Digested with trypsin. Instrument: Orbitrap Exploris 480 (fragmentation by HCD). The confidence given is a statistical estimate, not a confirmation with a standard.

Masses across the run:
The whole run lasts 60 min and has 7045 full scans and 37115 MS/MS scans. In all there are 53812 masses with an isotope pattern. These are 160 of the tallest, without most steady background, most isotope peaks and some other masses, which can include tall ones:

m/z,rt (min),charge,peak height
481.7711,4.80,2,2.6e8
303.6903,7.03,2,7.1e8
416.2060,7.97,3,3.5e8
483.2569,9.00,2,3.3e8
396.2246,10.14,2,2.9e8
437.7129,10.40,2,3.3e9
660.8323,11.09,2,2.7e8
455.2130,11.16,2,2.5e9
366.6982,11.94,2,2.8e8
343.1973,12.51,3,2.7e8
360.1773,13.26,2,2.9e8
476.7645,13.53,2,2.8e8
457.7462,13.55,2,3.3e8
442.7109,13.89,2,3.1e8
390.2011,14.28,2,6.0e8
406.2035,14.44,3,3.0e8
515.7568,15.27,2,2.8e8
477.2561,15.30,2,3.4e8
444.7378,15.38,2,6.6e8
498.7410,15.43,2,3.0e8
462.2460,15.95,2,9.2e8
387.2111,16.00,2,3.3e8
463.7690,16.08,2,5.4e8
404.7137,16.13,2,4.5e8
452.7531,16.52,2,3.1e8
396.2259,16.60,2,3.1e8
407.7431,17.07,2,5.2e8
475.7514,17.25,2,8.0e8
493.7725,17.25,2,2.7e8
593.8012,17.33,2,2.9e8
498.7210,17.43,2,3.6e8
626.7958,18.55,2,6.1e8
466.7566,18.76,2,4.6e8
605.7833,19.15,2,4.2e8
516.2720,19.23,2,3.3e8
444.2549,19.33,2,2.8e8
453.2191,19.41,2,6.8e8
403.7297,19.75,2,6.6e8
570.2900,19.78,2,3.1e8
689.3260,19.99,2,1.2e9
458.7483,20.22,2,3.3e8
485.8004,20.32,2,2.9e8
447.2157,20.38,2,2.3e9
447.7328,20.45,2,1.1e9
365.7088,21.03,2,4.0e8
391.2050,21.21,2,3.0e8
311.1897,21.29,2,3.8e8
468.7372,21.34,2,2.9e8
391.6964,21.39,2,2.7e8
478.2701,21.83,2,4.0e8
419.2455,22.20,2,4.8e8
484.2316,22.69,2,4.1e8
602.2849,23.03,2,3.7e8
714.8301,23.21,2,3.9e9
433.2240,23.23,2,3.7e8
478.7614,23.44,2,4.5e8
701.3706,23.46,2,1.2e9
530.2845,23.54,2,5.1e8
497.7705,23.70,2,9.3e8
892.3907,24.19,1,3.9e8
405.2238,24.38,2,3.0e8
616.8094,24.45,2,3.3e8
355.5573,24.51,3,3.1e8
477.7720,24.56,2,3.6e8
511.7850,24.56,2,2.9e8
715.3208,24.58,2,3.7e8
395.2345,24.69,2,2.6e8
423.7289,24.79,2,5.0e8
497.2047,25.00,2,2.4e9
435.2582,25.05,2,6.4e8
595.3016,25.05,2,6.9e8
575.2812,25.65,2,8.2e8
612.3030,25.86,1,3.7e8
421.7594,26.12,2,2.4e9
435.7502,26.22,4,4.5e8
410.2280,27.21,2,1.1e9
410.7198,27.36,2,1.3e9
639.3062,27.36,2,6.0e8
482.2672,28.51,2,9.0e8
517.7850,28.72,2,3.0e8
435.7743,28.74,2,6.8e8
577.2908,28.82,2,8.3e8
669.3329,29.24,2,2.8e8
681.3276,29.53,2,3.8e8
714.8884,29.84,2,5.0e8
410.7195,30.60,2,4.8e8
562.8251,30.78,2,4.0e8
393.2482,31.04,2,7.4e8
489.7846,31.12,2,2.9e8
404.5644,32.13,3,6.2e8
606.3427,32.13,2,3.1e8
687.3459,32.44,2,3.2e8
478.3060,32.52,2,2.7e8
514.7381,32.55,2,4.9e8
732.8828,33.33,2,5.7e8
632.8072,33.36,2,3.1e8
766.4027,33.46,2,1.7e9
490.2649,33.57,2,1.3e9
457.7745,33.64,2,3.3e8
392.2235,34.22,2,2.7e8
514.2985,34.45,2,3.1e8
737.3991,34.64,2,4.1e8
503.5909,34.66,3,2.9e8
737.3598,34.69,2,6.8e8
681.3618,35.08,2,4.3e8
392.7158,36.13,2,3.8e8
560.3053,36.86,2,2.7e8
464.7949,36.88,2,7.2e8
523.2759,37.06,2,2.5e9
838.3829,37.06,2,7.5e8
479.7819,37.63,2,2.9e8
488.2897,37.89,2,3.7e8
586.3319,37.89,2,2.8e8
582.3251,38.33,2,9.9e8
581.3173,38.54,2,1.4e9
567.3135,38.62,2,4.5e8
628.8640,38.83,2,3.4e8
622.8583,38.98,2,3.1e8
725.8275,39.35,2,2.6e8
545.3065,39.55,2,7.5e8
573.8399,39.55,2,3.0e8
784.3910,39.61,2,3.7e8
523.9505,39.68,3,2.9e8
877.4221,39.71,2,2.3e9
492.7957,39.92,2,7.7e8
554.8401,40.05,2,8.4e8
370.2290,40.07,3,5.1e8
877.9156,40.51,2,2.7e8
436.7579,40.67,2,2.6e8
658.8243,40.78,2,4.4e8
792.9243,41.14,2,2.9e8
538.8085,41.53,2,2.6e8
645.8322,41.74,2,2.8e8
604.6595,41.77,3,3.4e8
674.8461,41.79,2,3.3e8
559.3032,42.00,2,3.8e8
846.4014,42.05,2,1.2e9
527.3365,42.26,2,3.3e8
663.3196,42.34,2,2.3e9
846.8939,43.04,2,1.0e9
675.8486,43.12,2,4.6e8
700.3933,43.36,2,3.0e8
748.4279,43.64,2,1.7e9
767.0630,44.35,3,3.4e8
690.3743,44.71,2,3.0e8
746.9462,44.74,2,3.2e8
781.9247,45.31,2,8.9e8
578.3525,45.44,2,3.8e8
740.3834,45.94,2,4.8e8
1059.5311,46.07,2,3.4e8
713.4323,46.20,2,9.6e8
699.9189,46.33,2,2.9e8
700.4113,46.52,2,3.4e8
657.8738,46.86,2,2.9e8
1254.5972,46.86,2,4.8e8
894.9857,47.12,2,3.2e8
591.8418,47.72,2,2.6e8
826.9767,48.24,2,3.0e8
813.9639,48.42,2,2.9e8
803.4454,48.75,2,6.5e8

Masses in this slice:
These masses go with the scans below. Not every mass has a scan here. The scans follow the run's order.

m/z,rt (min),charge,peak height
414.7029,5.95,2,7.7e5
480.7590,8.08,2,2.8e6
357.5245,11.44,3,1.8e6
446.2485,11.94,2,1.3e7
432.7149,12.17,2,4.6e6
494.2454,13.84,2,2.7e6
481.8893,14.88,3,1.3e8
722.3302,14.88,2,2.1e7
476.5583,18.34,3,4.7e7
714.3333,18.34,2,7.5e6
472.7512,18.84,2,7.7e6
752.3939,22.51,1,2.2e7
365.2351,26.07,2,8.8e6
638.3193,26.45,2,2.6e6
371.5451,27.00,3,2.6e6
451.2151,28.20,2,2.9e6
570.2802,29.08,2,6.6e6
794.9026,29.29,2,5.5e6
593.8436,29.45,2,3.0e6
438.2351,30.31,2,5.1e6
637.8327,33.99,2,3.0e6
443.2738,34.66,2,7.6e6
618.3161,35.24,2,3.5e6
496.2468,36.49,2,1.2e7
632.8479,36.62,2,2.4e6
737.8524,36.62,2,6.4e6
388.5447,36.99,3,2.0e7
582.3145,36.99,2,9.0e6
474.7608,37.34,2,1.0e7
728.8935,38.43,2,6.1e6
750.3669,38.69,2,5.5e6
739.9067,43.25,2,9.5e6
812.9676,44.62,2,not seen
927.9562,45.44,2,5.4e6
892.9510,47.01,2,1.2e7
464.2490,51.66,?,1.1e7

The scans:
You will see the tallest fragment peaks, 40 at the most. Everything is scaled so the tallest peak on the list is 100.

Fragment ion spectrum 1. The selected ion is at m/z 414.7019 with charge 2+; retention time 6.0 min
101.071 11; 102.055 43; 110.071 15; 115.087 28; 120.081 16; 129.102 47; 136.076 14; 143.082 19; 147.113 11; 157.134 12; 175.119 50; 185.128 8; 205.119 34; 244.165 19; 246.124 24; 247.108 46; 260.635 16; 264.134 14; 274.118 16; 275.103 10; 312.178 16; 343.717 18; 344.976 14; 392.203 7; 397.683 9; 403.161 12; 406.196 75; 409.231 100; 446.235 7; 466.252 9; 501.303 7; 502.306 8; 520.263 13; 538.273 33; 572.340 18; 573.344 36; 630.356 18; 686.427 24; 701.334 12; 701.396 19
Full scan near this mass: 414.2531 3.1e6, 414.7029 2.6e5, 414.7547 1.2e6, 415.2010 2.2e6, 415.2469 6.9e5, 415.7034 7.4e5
Proposed sequence: FNHDAPK
Match probability: 0.90
Lower-ranked matches: -
Explained peaks: y1 (147.113); y2 (244.165); y1-H2O (129.102); parent-NH3 2+ (406.196); H immonium (110.071); F immonium (120.081)

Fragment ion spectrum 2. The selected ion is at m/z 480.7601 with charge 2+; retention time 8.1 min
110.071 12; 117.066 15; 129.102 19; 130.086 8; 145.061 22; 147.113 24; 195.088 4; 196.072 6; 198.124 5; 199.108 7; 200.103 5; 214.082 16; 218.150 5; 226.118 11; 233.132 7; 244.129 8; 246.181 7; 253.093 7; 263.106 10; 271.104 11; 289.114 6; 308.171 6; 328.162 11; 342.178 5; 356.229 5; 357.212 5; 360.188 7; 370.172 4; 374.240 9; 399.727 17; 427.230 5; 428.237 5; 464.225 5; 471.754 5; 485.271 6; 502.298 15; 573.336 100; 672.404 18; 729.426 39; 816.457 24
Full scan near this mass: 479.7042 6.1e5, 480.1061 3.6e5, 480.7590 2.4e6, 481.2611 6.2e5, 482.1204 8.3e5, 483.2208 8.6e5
Proposed sequence: GSSGVAQQVK
Match probability: 0.99
Lower-ranked matches: -
Explained peaks: y1 (147.113); y2 (246.181); y3 (374.240); y4 (502.298); y5 (573.336); y6 (672.404); y7 (729.426); y8 (816.457); b2 (145.061); b4 (289.114); y1-H2O (129.102); y1-NH3 (130.086); y3-H2O (356.229); y3-NH3 (357.212); y4-NH3 (485.271); y8-H2O 2+ (399.727); b3-H2O (214.082); b4-H2O (271.104); b5-H2O (370.172); a2 (117.066); parent-H2O 2+ (471.754); int(AQ) (200.103); int(SGV-H2O) (226.118); int(SGV) (244.129); int(AQQ) (328.162); int(VAQQ) (427.230)

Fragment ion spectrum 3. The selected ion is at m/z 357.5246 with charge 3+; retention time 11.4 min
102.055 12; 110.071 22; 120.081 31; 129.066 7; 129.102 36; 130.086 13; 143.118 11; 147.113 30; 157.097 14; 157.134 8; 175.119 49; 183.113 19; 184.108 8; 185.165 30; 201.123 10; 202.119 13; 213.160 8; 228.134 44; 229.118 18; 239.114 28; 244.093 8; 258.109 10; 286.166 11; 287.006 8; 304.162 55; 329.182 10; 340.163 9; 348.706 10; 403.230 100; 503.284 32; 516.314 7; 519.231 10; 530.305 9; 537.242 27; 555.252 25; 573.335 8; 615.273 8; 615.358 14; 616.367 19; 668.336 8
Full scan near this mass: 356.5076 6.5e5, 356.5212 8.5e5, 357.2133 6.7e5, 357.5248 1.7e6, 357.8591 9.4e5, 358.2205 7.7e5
Proposed sequence: THTASGLVER
Match probability: 0.99
Lower-ranked matches: -
Explained peaks: y1 (175.119); y2 (304.162); y3 (403.230); y3 2+ (202.119); y4 (516.314); y5 (573.335); b2 (239.114); b3 (340.163); b6 (555.252); b7 (668.336); b6-H2O (537.242); int(LV-CO) (185.165); int(VE-CO) (201.123); int(LV) (213.160); int(VE) (229.118); int(ASGL) (329.182); E immonium (102.055); H immonium (110.071)

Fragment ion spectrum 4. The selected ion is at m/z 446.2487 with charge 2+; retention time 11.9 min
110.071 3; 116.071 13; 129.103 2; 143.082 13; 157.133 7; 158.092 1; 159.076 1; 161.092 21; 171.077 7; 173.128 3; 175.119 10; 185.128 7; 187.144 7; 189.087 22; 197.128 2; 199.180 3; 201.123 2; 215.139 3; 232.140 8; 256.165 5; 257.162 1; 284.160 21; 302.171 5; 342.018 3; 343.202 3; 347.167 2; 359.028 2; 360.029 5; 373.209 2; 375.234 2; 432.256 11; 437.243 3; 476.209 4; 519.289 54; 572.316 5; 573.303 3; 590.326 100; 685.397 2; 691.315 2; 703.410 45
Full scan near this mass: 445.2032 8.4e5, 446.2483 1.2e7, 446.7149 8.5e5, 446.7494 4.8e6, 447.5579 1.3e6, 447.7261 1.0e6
Proposed sequence: STIASGTVR
Match probability: 0.99
Lower-ranked matches: -
Explained peaks: y1 (175.119); y3 (375.234); y4 (432.256); y5 (519.289); y6 (590.326); y7 (703.410); b2 (189.087); b3 (302.171); b4 (373.209); y1-NH3 (158.092); y2-NH3 (257.162); y6-H2O (572.316); y6-NH3 (573.303); y7-H2O (685.397); y7-H2O 2+ (343.202); b2-H2O (171.077); b3-H2O (284.160); a2 (161.092); parent-H2O 2+ (437.243); int(IA-CO) (157.133); int(AS) (159.076); int(TV-CO) (173.128); int(IA) (185.128); int(TI-CO) (187.144); int(TI-H2O) (197.128); int(TV) (201.123); int(TI) (215.139)

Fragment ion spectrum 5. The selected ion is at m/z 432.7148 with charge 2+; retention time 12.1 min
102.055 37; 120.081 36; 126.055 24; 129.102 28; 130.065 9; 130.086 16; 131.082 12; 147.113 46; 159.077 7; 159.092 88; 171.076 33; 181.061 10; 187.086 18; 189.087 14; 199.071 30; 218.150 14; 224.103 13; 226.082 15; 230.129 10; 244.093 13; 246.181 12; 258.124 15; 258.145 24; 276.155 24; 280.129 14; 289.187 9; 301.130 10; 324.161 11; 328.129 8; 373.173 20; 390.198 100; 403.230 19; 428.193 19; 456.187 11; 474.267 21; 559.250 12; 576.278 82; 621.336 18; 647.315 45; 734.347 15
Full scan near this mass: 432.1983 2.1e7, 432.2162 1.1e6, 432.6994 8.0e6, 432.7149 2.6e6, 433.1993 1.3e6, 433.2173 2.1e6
Proposed sequence: ENFANAAK
Match probability: 0.99
Lower-ranked matches: -
Explained peaks: y1 (147.113); y2 (218.150); y3 (289.187); y4 (403.230); y5 (474.267); y6 (621.336); b2 (244.093); y1-H2O (129.102); y1-NH3 (130.086); b2-H2O (226.082); a1 (102.055); F immonium (120.081)

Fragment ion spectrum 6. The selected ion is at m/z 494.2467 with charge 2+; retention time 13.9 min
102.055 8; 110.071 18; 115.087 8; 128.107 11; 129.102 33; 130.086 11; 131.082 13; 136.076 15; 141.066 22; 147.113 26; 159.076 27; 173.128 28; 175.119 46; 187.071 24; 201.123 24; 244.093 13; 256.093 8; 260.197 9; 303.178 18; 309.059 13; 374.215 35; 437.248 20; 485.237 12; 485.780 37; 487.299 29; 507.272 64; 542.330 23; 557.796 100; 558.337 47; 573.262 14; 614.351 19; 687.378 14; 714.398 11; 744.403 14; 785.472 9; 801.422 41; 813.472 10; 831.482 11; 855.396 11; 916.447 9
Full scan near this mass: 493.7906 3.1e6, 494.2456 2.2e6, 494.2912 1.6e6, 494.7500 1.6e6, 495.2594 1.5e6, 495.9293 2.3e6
Proposed sequence: DQGELAQAR
Match probability: 0.80
Lower-ranked matches: -
Explained peaks: y1 (175.119); y3 (374.215); y5 (558.337); y6 (687.378); y7 (744.403); b2 (244.093); parent-H2O 2+ (485.237); E immonium (102.055)

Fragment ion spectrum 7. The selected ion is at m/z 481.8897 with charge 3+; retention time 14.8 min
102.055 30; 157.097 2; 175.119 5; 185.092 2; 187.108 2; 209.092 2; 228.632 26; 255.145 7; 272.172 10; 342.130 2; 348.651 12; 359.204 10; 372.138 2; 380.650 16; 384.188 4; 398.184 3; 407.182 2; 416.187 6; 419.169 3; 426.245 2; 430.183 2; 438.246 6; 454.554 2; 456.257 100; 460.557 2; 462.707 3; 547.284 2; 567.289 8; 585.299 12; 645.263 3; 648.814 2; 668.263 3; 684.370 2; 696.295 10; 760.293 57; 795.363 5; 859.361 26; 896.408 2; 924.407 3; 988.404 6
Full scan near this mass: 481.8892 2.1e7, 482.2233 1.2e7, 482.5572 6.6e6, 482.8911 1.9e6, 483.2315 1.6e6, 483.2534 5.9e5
Proposed sequence: M[Oxidation]DRPEDVEPSPR
Match probability: 0.99
Lower-ranked matches: -
Explained peaks: y1 (175.119); y2 (272.172); y3 (359.204); y4 (456.257); y4 2+ (228.632); y5 (585.299); y6 (684.370); y11 2+ (648.814); b3 (419.169); b5 (645.263); b6 (760.293); b6 2+ (380.650); b7 (859.361); b7 2+ (430.183); b8 (988.404); y2-NH3 (255.145); y4-H2O (438.246); y5-H2O (567.289); b6-CH4SO (696.295); b6-NH3 2+ (372.138); b7-CH4SO (795.363); b8-CH4SO (924.407); parent-CH4SO 3+ (460.557); int(PS-CO) (157.097); int(PS) (185.092); int(PED) (342.130); E immonium (102.055)

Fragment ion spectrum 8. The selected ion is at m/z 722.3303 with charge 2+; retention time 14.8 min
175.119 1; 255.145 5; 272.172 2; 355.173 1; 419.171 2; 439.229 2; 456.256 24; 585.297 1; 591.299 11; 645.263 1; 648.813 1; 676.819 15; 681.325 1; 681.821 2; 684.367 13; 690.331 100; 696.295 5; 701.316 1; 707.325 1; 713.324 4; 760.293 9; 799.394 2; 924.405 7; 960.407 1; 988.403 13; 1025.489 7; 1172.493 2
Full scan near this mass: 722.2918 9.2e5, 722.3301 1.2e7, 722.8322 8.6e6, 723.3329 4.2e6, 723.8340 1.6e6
Same neutral mass as scan 7, at another charge and at about the same time. Recurring here: that scan's b6, b8, y1, y2, y4, y5, y6 and y11 2+.
Proposed sequence: M[Oxidation]DRPEDVEPSPR
Match probability: 0.99
Lower-ranked matches: -
Explained peaks: y1 (175.119); y2 (272.172); y4 (456.256); y5 (585.297); y6 (684.367); y7 (799.394); y9 (1025.489); y10 2+ (591.299); y11 2+ (648.813); b3 (419.171); b5 (645.263); b6 (760.293); b8 (988.403); b10 (1172.493); y2-NH3 (255.145); y4-NH3 (439.229); b3-CH4SO (355.173); b6-CH4SO (696.295); b8-CH4SO (924.405); a8 (960.407); parent-CH4SO 2+ (690.331); parent-H2O 2+ (713.324)

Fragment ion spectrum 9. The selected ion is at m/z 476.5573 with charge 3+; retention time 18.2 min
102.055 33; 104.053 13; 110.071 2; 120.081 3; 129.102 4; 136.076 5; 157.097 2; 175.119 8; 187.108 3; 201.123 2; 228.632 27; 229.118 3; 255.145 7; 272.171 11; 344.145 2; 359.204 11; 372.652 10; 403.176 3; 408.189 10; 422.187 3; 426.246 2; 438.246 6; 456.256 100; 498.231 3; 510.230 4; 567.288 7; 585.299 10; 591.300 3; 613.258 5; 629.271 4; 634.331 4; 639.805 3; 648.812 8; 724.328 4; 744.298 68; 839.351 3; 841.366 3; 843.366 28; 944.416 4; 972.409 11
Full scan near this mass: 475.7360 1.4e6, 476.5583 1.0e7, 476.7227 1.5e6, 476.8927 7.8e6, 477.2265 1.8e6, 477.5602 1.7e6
Compared with scan 8, this peptide measures about 16.00 Da lighter. Shared peaks include scan 8's y1, y2, y4, y5, y10 2+ and y11 2+. Moved by the same mass: scan 8's b3 to 403.176, b5 to 629.271, b6 to 744.298, b8 to 972.409.
Proposed sequence: MDRPEDVEPSPR
Match probability: 0.99
Lower-ranked matches: -
Explained peaks: y1 (175.119); y2 (272.171); y3 (359.204); y4 (456.256); y4 2+ (228.632); y5 (585.299); y10 2+ (591.300); y11 2+ (648.812); b3 (403.176); b5 (629.271); b6 (744.298); b6 2+ (372.652); b7 (843.366); b7 2+ (422.187); b8 (972.409); y2-NH3 (255.145); y4-H2O (438.246); y5-H2O (567.288); y11-H2O 2+ (639.805); a8 (944.416); int(VE-CO) (201.123); int(VE) (229.118); int(EDV) (344.145); int(DRPE) (498.231); E immonium (102.055); M immonium (104.053)

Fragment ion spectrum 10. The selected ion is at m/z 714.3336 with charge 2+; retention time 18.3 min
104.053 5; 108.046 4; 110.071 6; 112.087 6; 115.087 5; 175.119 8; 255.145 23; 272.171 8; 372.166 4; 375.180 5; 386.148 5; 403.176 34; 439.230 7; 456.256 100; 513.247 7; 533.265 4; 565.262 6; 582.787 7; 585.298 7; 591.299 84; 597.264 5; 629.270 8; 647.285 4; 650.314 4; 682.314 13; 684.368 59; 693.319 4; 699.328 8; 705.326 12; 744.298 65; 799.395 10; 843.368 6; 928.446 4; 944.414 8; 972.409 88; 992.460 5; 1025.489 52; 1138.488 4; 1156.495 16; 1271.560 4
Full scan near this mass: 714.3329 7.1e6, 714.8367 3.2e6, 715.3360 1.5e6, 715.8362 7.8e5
Same neutral mass as scan 9, in a different charge state and at about the same time. The peaks in common include that scan's b6, b7, b8, y1, y2, y4, y5 and y10 2+.
Proposed sequence: MDRPEDVEPSPR
Match probability: 0.99
Lower-ranked matches: -
Explained peaks: y1 (175.119); y2 (272.171); y4 (456.256); y5 (585.298); y6 (684.368); y7 (799.395); y9 (1025.489); y9 2+ (513.247); y10 2+ (591.299); b3 (403.176); b5 (629.270); b6 (744.298); b7 (843.368); b8 (972.409); b10 (1156.495); y2-NH3 (255.145); y4-NH3 (439.230); y10-NH3 2+ (582.787); b3-NH3 (386.148); b10-H2O (1138.488); a3 (375.180); a8 (944.414); parent-H2O 2+ (705.326); M immonium (104.053); R-NH3 immonium (112.087)

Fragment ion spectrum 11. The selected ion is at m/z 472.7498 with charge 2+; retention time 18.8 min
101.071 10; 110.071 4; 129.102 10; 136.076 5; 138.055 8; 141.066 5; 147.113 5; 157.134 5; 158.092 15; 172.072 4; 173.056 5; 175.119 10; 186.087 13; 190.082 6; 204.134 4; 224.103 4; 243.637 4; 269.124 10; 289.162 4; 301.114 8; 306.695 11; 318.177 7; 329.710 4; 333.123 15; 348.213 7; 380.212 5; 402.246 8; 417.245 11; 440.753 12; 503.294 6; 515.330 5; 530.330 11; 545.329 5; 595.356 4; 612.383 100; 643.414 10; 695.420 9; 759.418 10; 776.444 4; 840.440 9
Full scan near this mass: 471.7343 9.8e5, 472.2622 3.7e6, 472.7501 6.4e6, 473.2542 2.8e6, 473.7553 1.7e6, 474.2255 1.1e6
Proposed sequence: NAM[Oxidation]PLLNR
Match probability: 0.90
Lower-ranked matches: -
Explained peaks: y1 (175.119); y2 (289.162); y3 (402.246); y4 (515.330); y5 (612.383); y5 2+ (306.695); y6 (759.418); y6 2+ (380.212); b2 (186.087); b3 (333.123); y5-NH3 (595.356); y6-CH4SO (695.420); y6-CH4SO 2+ (348.213); b3-CH4SO (269.124); a2 (158.092); parent-CH4SO 2+ (440.753)

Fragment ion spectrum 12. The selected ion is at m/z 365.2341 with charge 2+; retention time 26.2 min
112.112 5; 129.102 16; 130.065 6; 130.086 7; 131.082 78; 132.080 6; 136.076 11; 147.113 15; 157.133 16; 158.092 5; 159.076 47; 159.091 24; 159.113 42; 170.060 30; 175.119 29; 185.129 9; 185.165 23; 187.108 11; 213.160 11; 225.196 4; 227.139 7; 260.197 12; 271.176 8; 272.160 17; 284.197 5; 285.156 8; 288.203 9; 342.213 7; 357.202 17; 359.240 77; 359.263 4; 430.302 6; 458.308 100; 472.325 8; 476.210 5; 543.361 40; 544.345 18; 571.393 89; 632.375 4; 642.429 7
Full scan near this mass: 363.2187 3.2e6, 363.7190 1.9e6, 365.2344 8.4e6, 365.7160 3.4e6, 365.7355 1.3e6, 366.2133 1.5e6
Proposed sequence: SALVALR
Match probability: 0.98
Lower-ranked matches: -
Explained peaks: y1 (175.119); y2 (288.203); y3 (359.240); y4 (458.308); y5 (571.393); y6 (642.429); b2 (159.076); b3 (272.160); y1-NH3 (158.092); y2-NH3 (271.176); y3-NH3 (342.213); a2 (131.082); int(AL-CO) (157.133); int(AL) (185.129); int(LV-CO) (185.165); int(LV) (213.160); int(ALV) (284.197)

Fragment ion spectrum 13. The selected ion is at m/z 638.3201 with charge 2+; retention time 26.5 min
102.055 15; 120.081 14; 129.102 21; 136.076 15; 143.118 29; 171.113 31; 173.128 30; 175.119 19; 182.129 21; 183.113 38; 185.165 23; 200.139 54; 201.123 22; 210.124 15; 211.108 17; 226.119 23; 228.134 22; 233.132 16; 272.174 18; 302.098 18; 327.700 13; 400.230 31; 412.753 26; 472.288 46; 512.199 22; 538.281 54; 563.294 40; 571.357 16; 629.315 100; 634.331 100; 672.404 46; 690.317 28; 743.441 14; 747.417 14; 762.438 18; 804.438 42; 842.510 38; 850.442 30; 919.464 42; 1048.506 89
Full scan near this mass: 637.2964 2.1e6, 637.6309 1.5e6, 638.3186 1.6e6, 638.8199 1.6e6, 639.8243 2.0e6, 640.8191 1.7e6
Proposed sequence: QVEDGIAYGAPR
Match probability: 0.99
Lower-ranked matches: -
Explained peaks: y1 (175.119); y2 (272.174); y4 (400.230); y5 (563.294); y6 (634.331); y7 (747.417); y8 (804.438); y9 (919.464); y10 (1048.506); b2 (228.134); b2-H2O (210.124); b2-NH3 (211.108); b5-NH3 (512.199); a2 (200.139); parent-H2O 2+ (629.315); int(GI-CO) (143.118); int(GI) (171.113); int(GAP) (226.119); int(EDG) (302.098); E immonium (102.055); Y immonium (136.076)

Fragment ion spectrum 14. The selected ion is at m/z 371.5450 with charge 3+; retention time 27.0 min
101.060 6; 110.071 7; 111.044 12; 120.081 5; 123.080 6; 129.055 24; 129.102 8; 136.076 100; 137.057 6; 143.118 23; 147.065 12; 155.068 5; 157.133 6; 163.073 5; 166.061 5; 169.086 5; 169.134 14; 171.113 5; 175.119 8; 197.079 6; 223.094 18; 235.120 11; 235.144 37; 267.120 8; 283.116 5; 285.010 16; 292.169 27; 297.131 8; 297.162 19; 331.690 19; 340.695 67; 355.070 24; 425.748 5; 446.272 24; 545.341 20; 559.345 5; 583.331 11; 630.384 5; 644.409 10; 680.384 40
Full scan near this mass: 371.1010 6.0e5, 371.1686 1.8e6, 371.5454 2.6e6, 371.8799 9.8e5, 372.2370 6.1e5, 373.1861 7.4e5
Proposed sequence: YVGIPHGTIR
Match probability: 0.99
Lower-ranked matches: -
Explained peaks: y1 (175.119); y4 (446.272); y5 (583.331); y5 2+ (292.169); y6 (680.384); y6 2+ (340.695); y8 2+ (425.748); y6-H2O 2+ (331.690); a2 (235.144); int(GI-CO) (143.118); int(GI) (171.113); int(PH) (235.120); H immonium (110.071); Y immonium (136.076)

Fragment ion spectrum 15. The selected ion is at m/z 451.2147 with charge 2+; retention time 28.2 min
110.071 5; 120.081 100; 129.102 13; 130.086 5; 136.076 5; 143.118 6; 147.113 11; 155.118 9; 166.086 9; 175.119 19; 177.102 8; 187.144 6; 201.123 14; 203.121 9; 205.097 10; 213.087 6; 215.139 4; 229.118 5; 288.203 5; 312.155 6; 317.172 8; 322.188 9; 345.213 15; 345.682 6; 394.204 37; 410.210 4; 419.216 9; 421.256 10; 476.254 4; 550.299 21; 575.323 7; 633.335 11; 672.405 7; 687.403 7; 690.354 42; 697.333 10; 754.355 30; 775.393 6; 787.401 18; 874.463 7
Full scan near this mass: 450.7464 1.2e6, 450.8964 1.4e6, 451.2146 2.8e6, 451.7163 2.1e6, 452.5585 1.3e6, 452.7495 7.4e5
Proposed sequence: FGM[Oxidation]EVFR
Match probability: 0.99
Lower-ranked matches: -
Explained peaks: y1 (175.119); y2 (322.188); y3 (421.256); y4 (550.299); y5 (697.333); y6 (754.355); b2 (205.097); y5-CH4SO (633.335); y6-CH4SO (690.354); a2 (177.102); parent-CH4SO 2+ (419.216); int(EV-CO) (201.123); int(EV) (229.118); F immonium (120.081)

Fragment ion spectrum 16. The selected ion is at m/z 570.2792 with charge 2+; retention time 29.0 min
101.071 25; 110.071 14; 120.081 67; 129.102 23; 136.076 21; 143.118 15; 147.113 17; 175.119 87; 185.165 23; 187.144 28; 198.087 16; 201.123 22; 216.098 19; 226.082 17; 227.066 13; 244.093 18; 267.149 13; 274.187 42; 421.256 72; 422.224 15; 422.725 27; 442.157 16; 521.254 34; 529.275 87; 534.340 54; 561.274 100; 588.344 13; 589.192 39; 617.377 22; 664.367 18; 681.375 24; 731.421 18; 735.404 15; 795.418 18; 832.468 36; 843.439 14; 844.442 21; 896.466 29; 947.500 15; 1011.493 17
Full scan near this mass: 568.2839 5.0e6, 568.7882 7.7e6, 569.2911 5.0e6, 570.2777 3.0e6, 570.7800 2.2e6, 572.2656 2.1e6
Proposed sequence: QDTNM[Oxidation]LFVR
Match probability: 0.99
Lower-ranked matches: -
Explained peaks: y1 (175.119); y2 (274.187); y3 (421.256); y4 (534.340); y5 (681.375); y6 (795.418); y7 (896.466); y8 (1011.493); b2 (244.093); y5-CH4SO (617.377); y6-CH4SO (731.421); y7-CH4SO (832.468); y8-CH4SO (947.500); b2-H2O (226.082); b2-NH3 (227.066); b4-NH3 (442.157); b5-NH3 (589.192); a1 (101.071); a2 (216.098); parent-H2O 2+ (561.274); F immonium (120.081)

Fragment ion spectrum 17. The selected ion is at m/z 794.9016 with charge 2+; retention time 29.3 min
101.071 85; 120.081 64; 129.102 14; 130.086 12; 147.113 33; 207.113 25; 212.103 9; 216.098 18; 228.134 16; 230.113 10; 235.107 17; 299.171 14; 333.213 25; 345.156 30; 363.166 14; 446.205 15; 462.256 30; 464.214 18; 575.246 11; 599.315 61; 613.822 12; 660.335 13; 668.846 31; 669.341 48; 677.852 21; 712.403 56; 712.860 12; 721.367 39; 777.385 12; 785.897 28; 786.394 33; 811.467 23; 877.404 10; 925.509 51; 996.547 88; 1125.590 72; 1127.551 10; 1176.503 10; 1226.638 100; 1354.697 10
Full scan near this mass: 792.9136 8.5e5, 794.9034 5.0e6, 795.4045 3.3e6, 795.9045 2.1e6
Proposed sequence: no reliable match

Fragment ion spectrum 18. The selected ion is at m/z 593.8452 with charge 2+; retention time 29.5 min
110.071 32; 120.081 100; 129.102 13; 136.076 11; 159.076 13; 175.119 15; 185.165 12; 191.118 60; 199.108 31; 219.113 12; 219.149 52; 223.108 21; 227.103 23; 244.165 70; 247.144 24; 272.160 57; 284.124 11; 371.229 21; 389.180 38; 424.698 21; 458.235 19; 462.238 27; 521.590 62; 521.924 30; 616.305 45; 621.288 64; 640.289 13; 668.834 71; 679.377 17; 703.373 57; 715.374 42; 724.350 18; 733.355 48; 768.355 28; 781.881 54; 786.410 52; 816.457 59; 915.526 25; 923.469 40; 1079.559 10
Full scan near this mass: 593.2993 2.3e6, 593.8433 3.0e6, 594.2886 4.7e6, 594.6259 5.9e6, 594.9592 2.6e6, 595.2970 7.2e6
Proposed sequence: TGLVIGQVQSGK
Match probability: 0.90
Lower-ranked matches: -
Explained peaks: y7 (703.373); y8 (816.457); y9 (915.526); b2 (159.076); b3 (272.160); b4 (371.229); y1-H2O (129.102); a3 (244.165)

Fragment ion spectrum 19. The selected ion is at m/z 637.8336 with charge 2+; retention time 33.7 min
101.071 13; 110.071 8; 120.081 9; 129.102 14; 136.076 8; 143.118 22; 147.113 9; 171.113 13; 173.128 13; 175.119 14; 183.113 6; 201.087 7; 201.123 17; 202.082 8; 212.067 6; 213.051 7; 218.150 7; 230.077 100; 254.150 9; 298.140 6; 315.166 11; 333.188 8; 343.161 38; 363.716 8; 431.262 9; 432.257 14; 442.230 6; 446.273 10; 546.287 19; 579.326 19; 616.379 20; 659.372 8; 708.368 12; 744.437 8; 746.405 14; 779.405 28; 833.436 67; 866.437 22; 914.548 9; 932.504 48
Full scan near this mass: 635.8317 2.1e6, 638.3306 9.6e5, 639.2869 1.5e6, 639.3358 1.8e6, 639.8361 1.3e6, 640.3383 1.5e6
Proposed sequence: unknown

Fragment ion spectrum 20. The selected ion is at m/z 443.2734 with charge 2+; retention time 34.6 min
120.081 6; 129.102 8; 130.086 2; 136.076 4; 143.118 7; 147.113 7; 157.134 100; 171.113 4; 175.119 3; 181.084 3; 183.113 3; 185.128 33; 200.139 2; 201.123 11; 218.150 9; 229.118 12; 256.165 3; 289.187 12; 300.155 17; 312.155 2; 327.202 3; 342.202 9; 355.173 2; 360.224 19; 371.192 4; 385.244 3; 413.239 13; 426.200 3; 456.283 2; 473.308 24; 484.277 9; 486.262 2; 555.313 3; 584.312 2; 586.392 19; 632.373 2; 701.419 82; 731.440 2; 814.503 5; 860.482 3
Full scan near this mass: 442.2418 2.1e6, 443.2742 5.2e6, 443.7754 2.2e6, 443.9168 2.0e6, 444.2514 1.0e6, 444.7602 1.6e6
Proposed sequence: ALDIIAAAK
Match probability: 0.99
Lower-ranked matches: -
Explained peaks: y1 (147.113); y2 (218.150); y3 (289.187); y4 (360.224); y5 (473.308); y6 (586.392); y7 (701.419); y8 (814.503); b2 (185.128); b3 (300.155); b4 (413.239); y1-H2O (129.102); y1-NH3 (130.086); y2-H2O (200.139); y2-NH3 (201.123); y5-NH3 (456.283); a2 (157.134); a4 (385.244); int(LD) (229.118); int(IAA) (256.165); int(IAAA) (327.202); int(LDI) (342.202)

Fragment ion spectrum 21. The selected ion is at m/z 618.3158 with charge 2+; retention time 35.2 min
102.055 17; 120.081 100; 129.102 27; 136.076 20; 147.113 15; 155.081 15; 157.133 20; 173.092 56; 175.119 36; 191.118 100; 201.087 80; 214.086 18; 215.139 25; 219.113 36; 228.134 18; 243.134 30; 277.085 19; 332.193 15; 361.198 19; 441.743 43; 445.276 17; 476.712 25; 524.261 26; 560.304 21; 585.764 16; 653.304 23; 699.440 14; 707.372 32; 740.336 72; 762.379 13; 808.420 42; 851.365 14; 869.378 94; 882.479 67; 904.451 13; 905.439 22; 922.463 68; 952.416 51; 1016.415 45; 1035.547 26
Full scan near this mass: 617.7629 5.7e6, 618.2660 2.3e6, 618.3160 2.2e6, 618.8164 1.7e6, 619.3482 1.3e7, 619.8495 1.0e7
Proposed sequence: AEINTFDLNAK
Match probability: 0.99
Lower-ranked matches: -
Explained peaks: y1 (147.113); y3 (332.193); y4 (445.276); y5 (560.304); y6 (707.372); y7 (808.420); y8 (922.463); y9 (1035.547); b2 (201.087); y1-H2O (129.102); y8-NH3 (905.439); a2 (173.092); E immonium (102.055); F immonium (120.081)
Probably mixed in: AFM[Oxidation]ESEYWR/2 at m/z 617.76, with y1 (175.119); b2 (219.113); y2 (361.198); y3 (524.261); y4 (653.304); y5 (740.336); y6 (869.378); y7 (1016.415)

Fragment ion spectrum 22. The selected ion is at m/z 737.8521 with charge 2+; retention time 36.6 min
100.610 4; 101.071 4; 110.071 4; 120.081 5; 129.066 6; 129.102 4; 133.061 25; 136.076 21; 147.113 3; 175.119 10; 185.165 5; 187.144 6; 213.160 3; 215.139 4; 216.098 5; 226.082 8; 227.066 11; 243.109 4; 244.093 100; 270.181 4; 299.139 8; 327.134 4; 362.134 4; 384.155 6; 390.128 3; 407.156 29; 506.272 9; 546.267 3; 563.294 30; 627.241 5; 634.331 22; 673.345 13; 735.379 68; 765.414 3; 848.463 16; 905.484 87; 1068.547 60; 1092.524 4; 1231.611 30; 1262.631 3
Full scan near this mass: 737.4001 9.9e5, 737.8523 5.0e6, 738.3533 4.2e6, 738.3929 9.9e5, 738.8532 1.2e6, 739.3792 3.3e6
Proposed sequence: N[Deamidated]QYYGITAGPAYR
Match probability: 0.70
Lower-ranked matches: NQ[Deamidated]YYGITAGPAYR (confidence 0.30)
The doubt is over which residue is modified.
Explained peaks, assuming the first: y1 (175.119); y4 (506.272); y5 (563.294); y6 (634.331); y7 (735.379); y8 (848.463); y9 (905.484); y10 (1068.547); y11 (1231.611); b2 (244.093); b3 (407.156); b5 (627.241); y5-NH3 (546.267); b2-H2O (226.082); b2-NH3 (227.066); b3-NH3 (390.128); a2 (216.098); int(AG) (129.066); int(IT-CO) (187.144); int(IT) (215.139); int(YY-CO) (299.139); int(YY) (327.134); int(YYG) (384.155); Q immonium (101.071); Y immonium (136.076)

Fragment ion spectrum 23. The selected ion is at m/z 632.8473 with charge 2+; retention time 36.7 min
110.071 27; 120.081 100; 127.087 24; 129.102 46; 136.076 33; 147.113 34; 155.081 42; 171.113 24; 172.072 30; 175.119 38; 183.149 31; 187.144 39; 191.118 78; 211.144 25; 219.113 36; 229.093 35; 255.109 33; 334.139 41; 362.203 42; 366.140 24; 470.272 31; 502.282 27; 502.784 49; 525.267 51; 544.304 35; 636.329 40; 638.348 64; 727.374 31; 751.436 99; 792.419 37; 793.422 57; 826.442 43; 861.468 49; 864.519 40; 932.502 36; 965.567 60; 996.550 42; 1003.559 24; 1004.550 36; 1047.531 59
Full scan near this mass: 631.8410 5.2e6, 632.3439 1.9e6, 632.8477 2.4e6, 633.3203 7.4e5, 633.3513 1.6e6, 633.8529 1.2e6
Proposed sequence: GNGATILLYNTK
Match probability: 0.99
Lower-ranked matches: -
Explained peaks: y1 (147.113); y3 (362.203); y4 (525.267); y5 (638.348); y6 (751.436); y7 (864.519); y8 (965.567); b2 (172.072); b3 (229.093); y1-H2O (129.102); Y immonium (136.076)

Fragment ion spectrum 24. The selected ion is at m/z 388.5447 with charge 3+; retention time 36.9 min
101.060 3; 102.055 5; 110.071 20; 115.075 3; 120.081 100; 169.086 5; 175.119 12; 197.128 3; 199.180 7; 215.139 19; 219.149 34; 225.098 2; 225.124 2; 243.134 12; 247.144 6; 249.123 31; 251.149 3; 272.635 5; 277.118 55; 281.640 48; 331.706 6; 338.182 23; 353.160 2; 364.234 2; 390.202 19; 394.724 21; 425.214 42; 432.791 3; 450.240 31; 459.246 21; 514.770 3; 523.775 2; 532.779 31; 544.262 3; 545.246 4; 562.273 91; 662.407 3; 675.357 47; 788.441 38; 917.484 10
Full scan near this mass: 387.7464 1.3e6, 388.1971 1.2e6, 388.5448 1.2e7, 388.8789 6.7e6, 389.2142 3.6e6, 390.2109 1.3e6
Proposed sequence: VFELIHSYR
Match probability: 0.99
Lower-ranked matches: -
Explained peaks: y1 (175.119); y2 (338.182); y3 (425.214); y4 (562.273); y4 2+ (281.640); y5 (675.357); y6 (788.441); y6 2+ (394.724); y7 (917.484); y7 2+ (459.246); y8 2+ (532.779); b2 (247.144); y4-H2O (544.262); y4-NH3 (545.246); y4-H2O 2+ (272.635); y7-H2O 2+ (450.240); y8-H2O 2+ (523.775); a2 (219.149); int(EL-CO) (215.139); int(HS) (225.098); int(EL-H2O) (225.124); int(EL) (243.134); int(FE-CO) (249.123); int(IH) (251.149); int(FE) (277.118); int(LIH) (364.234); int(FEL) (390.202); E immonium (102.055); H immonium (110.071); F immonium (120.081)

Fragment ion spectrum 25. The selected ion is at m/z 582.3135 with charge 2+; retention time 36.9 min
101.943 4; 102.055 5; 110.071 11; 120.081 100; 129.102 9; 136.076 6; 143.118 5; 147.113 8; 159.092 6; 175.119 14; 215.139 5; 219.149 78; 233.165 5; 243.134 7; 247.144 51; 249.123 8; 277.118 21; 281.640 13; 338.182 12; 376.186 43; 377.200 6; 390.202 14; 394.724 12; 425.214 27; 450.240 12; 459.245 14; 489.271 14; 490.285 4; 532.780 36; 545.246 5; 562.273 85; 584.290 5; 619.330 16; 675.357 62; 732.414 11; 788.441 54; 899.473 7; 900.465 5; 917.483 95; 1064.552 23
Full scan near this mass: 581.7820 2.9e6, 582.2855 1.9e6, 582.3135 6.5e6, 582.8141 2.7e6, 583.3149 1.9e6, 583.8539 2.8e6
The same neutral mass as scan 24, in a different charge state and at about the same time. Recurring here: scan 24's y4, y4 2+, y5, y6, y6 2+, y7, y7 2+ and y8 2+.
Proposed sequence: VFELIHSYR
Match probability: 0.99
Lower-ranked matches: -
Explained peaks: y1 (175.119); y2 (338.182); y3 (425.214); y4 (562.273); y4 2+ (281.640); y5 (675.357); y6 (788.441); y6 2+ (394.724); y7 (917.483); y7 2+ (459.245); y8 (1064.552); y8 2+ (532.780); b2 (247.144); b3 (376.186); b4 (489.271); y4-NH3 (545.246); y7-H2O (899.473); y7-NH3 (900.465); y7-H2O 2+ (450.240); a2 (219.149); int(EL-CO) (215.139); int(EL) (243.134); int(FE-CO) (249.123); int(FE) (277.118); int(FEL) (390.202); E immonium (102.055); H immonium (110.071); F immonium (120.081); Y immonium (136.076)

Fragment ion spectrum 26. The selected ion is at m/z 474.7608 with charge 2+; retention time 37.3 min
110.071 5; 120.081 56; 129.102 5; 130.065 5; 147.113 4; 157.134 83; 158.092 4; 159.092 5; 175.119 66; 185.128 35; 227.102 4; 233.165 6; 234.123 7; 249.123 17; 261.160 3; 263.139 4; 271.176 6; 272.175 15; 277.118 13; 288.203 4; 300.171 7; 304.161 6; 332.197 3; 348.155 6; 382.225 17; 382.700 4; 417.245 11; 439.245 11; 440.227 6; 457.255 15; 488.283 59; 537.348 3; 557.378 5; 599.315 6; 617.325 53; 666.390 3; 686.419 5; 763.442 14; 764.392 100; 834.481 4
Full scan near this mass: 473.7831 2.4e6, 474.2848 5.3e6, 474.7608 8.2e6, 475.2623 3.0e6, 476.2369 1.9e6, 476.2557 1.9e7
Proposed sequence: ALFEAIER
Match probability: 0.99
Lower-ranked matches: -
Explained peaks: y1 (175.119); y2 (304.161); y3 (417.245); y4 (488.283); y5 (617.325); y6 (764.392); y6 2+ (382.700); y7 2+ (439.245); b2 (185.128); b3 (332.197); y1-NH3 (158.092); y5-H2O (599.315); a2 (157.134); int(LF-CO) (233.165); int(FE-CO) (249.123); int(LF) (261.160); int(FE) (277.118); int(FEA) (348.155); F immonium (120.081)

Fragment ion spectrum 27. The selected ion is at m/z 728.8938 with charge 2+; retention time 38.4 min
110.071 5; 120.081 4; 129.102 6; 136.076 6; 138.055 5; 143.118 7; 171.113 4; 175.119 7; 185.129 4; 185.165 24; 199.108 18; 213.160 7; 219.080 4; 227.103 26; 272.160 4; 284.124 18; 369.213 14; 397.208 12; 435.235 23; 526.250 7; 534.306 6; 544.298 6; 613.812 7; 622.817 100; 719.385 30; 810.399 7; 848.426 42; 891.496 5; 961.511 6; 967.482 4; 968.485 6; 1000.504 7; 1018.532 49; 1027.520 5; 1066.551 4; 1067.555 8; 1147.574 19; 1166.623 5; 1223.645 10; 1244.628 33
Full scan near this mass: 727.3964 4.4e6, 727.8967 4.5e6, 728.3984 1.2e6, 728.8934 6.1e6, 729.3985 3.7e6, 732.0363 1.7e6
Proposed sequence: LVPEGIEGQVPYR
Match probability: 0.99
Lower-ranked matches: -
Explained peaks: y1 (175.119); y3 (435.235); y4 (534.306); y6 (719.385); y7 (848.426); y8 (961.511); y9 (1018.532); y10 (1147.574); y11 (1244.628); y11 2+ (622.817); b2 (213.160); y11-H2O 2+ (613.812); a2 (185.165); int(GI-CO) (143.118); int(GI) (171.113); int(PE-CO) (199.108); int(PE) (227.103); int(PEG) (284.124); int(PEGI) (397.208); int(PEGIE) (526.250); Y immonium (136.076)

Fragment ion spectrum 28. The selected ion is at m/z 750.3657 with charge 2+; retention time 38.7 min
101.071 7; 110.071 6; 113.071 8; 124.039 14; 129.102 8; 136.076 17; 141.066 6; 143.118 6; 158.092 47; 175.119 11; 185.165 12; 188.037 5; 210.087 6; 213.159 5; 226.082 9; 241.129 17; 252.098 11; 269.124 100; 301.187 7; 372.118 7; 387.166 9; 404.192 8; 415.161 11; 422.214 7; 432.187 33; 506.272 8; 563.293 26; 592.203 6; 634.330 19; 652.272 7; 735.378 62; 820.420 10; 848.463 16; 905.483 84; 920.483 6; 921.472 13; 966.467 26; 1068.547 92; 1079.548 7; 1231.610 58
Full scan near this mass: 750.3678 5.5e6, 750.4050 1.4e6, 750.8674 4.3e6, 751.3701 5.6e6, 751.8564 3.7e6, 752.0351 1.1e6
Proposed sequence: [Delta:H(2)C(2)]-NQYYGITAGPAYR
Match probability: 0.85
Lower-ranked matches: -
Explained peaks: y1 (175.119); y4 (506.272); y5 (563.293); y6 (634.330); y7 (735.378); y8 (848.463); y9 (905.483); y10 (1068.547); y11 (1231.610); b1 (141.066); b2 (269.124); b3 (432.187); b5 (652.272); y1-NH3 (158.092); b2-NH3 (252.098); b3-NH3 (415.161); a1 (113.071); a2 (241.129); a3 (404.192); Q immonium (101.071); Y immonium (136.076)

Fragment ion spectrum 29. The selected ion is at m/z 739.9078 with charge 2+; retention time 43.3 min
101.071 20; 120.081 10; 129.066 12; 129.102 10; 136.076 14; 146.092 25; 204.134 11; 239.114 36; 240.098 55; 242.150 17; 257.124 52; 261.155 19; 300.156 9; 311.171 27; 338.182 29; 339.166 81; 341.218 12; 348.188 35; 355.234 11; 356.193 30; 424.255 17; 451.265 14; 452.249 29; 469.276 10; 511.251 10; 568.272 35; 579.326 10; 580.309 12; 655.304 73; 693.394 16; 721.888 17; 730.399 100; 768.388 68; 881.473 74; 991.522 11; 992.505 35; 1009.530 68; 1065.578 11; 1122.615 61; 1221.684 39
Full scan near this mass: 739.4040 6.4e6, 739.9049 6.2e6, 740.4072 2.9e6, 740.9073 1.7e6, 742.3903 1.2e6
Proposed sequence: QQVIQLLSGYSGGK as its M+1 isotope
Match probability: 0.99
Lower-ranked matches: -
Explained peaks: y2 (204.134); y3 (261.155); y4 (348.188); y5 (511.251); y6 (568.272); y7 (655.304); y8 (768.388); y9 (881.473); y10 (1009.530); y11 (1122.615); y12 (1221.684); b2 (257.124); b3 (356.193); b4 (469.276); y1-H2O (129.102); y10-H2O (991.522); y10-NH3 (992.505); b2-H2O (239.114); b2-NH3 (240.098); b3-H2O (338.182); b3-NH3 (339.166); b4-H2O (451.265); b4-NH3 (452.249); b5-H2O (579.326); b5-NH3 (580.309); b6-NH3 (693.394); a1 (101.071); parent-H2O 2+ (730.399); int(IQ) (242.150); int(QVI) (341.218); int(IQL) (355.234); Y immonium (136.076)

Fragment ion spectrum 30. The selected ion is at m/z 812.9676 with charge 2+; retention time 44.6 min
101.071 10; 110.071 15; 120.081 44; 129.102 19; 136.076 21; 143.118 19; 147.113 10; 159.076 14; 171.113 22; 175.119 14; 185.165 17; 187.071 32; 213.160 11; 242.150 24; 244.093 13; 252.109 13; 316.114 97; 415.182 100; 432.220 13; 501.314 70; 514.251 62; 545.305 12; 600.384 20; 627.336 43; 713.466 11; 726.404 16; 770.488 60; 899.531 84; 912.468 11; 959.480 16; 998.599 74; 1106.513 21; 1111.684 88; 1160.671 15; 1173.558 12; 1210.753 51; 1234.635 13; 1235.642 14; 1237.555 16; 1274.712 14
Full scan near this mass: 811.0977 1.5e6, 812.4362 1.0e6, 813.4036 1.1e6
Proposed sequence: DAEVVLVEGLVPTRK
Match probability: 0.99
Lower-ranked matches: -
Explained peaks: y1 (147.113); y4 (501.314); y5 (600.384); y6 (713.466); y7 (770.488); y8 (899.531); y9 (998.599); y10 (1111.684); y11 (1210.753); b2 (187.071); b3 (316.114); b4 (415.182); b5 (514.251); b6 (627.336); b7 (726.404); b9 (912.468); y1-H2O (129.102); a2 (159.076); int(VL-CO) (185.165); int(VL) (213.160)
Probably mixed in: AVAFMM[Oxidation]DDALLAGER/2 at m/z 813.39, with b2 (171.113); y1 (175.119); b3 (242.150); y4 (432.220); y5 (545.305); y9 (959.480); y10 (1106.513); y11 (1237.555)

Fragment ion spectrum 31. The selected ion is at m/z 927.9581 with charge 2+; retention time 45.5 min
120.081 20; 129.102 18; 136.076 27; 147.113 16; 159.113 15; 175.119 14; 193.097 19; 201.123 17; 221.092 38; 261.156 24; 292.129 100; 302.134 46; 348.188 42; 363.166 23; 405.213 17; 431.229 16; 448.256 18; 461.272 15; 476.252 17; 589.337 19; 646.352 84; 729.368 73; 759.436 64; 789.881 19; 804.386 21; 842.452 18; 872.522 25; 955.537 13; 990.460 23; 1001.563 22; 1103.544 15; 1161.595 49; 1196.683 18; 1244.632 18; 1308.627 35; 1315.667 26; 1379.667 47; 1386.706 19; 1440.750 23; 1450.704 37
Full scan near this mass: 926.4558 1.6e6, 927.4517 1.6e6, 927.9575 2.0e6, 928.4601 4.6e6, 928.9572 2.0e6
Proposed sequence: GYALAAM[Oxidation]C[Carbamidomethyl]EILGGALSGGK
Match probability: 0.99
Lower-ranked matches: -
Explained peaks: y1 (147.113); y3 (261.156); y4 (348.188); y5 (461.272); y8 (646.352); y9 (759.436); y10 (872.522); y11 (1001.563); y12 (1161.595); y13 (1308.627); y14 (1379.667); y15 (1450.704); b2 (221.092); b3 (292.129); b4 (405.213); b5 (476.252); y1-H2O (129.102); y13-CH4SO (1244.632); y14-CH4SO (1315.667); y15-CH4SO (1386.706); a2 (193.097); a5 (448.256); int(LS) (201.123); Y immonium (136.076)

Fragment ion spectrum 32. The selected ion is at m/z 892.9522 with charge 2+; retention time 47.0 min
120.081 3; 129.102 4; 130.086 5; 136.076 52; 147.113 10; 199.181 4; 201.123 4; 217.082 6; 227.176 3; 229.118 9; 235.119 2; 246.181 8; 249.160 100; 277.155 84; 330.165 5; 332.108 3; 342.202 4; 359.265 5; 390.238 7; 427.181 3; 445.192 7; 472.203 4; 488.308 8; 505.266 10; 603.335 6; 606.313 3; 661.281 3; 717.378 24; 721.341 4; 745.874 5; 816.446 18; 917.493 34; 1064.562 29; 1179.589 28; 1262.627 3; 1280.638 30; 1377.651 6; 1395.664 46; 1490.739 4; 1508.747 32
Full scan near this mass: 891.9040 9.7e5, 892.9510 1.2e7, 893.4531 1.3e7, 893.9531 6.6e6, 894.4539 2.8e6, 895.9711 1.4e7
Proposed sequence: YLLDTDFTVNDELVK
Match probability: 0.99
Lower-ranked matches: -
Explained peaks: y1 (147.113); y2 (246.181); y3 (359.265); y4 (488.308); y5 (603.335); y6 (717.378); y7 (816.446); y8 (917.493); y9 (1064.562); y10 (1179.589); y11 (1280.638); y12 (1395.664); y13 (1508.747); b2 (277.155); b3 (390.238); b4 (505.266); b5 (606.313); b6 (721.341); y1-H2O (129.102); y1-NH3 (130.086); y11-H2O (1262.627); y12-H2O (1377.651); y13-H2O (1490.739); y13-H2O 2+ (745.874); a2 (249.160); int(LL-CO) (199.181); int(TV) (201.123); int(DT) (217.082); int(LL) (227.176); int(LD) (229.118); int(LDT) (330.165); int(DTD) (332.108); int(LLD) (342.202); int(LDTD) (445.192); int(NDEL) (472.203); F immonium (120.081); Y immonium (136.076)

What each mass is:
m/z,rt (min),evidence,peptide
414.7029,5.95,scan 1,FNHDAPK
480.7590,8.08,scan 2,GSSGVAQQVK
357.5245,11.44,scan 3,THTASGLVER
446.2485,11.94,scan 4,STIASGTVR
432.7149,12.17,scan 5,ENFANAAK
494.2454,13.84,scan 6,DQGELAQAR (uncertain)
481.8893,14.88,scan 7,M[Oxidation]DRPEDVEPSPR
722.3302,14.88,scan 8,M[Oxidation]DRPEDVEPSPR
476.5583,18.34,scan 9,MDRPEDVEPSPR
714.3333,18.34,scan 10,MDRPEDVEPSPR
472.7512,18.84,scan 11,NAM[Oxidation]PLLNR
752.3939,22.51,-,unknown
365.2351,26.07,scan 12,SALVALR
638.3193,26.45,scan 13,QVEDGIAYGAPR
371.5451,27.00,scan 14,YVGIPHGTIR
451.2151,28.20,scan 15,FGM[Oxidation]EVFR
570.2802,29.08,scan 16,QDTNM[Oxidation]LFVR
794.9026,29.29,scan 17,unknown
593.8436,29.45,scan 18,TGLVIGQVQSGK
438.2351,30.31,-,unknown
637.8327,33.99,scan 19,unknown
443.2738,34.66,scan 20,ALDIIAAAK
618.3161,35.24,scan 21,AEINTFDLNAK
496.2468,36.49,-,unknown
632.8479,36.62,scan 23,GNGATILLYNTK
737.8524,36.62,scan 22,N[Deamidated]QYYGITAGPAYR (site uncertain)
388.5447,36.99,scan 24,VFELIHSYR
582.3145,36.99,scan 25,VFELIHSYR
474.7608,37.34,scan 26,ALFEAIER
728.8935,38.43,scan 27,LVPEGIEGQVPYR
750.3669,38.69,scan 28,[Delta:H(2)C(2)]-NQYYGITAGPAYR
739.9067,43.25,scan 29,QQVIQLLSGYSGGK as its M+1 isotope
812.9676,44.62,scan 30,DAEVVLVEGLVPTRK
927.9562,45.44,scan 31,GYALAAM[Oxidation]C[Carbamidomethyl]EILGGALSGGK
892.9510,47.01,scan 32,YLLDTDFTVNDELVK
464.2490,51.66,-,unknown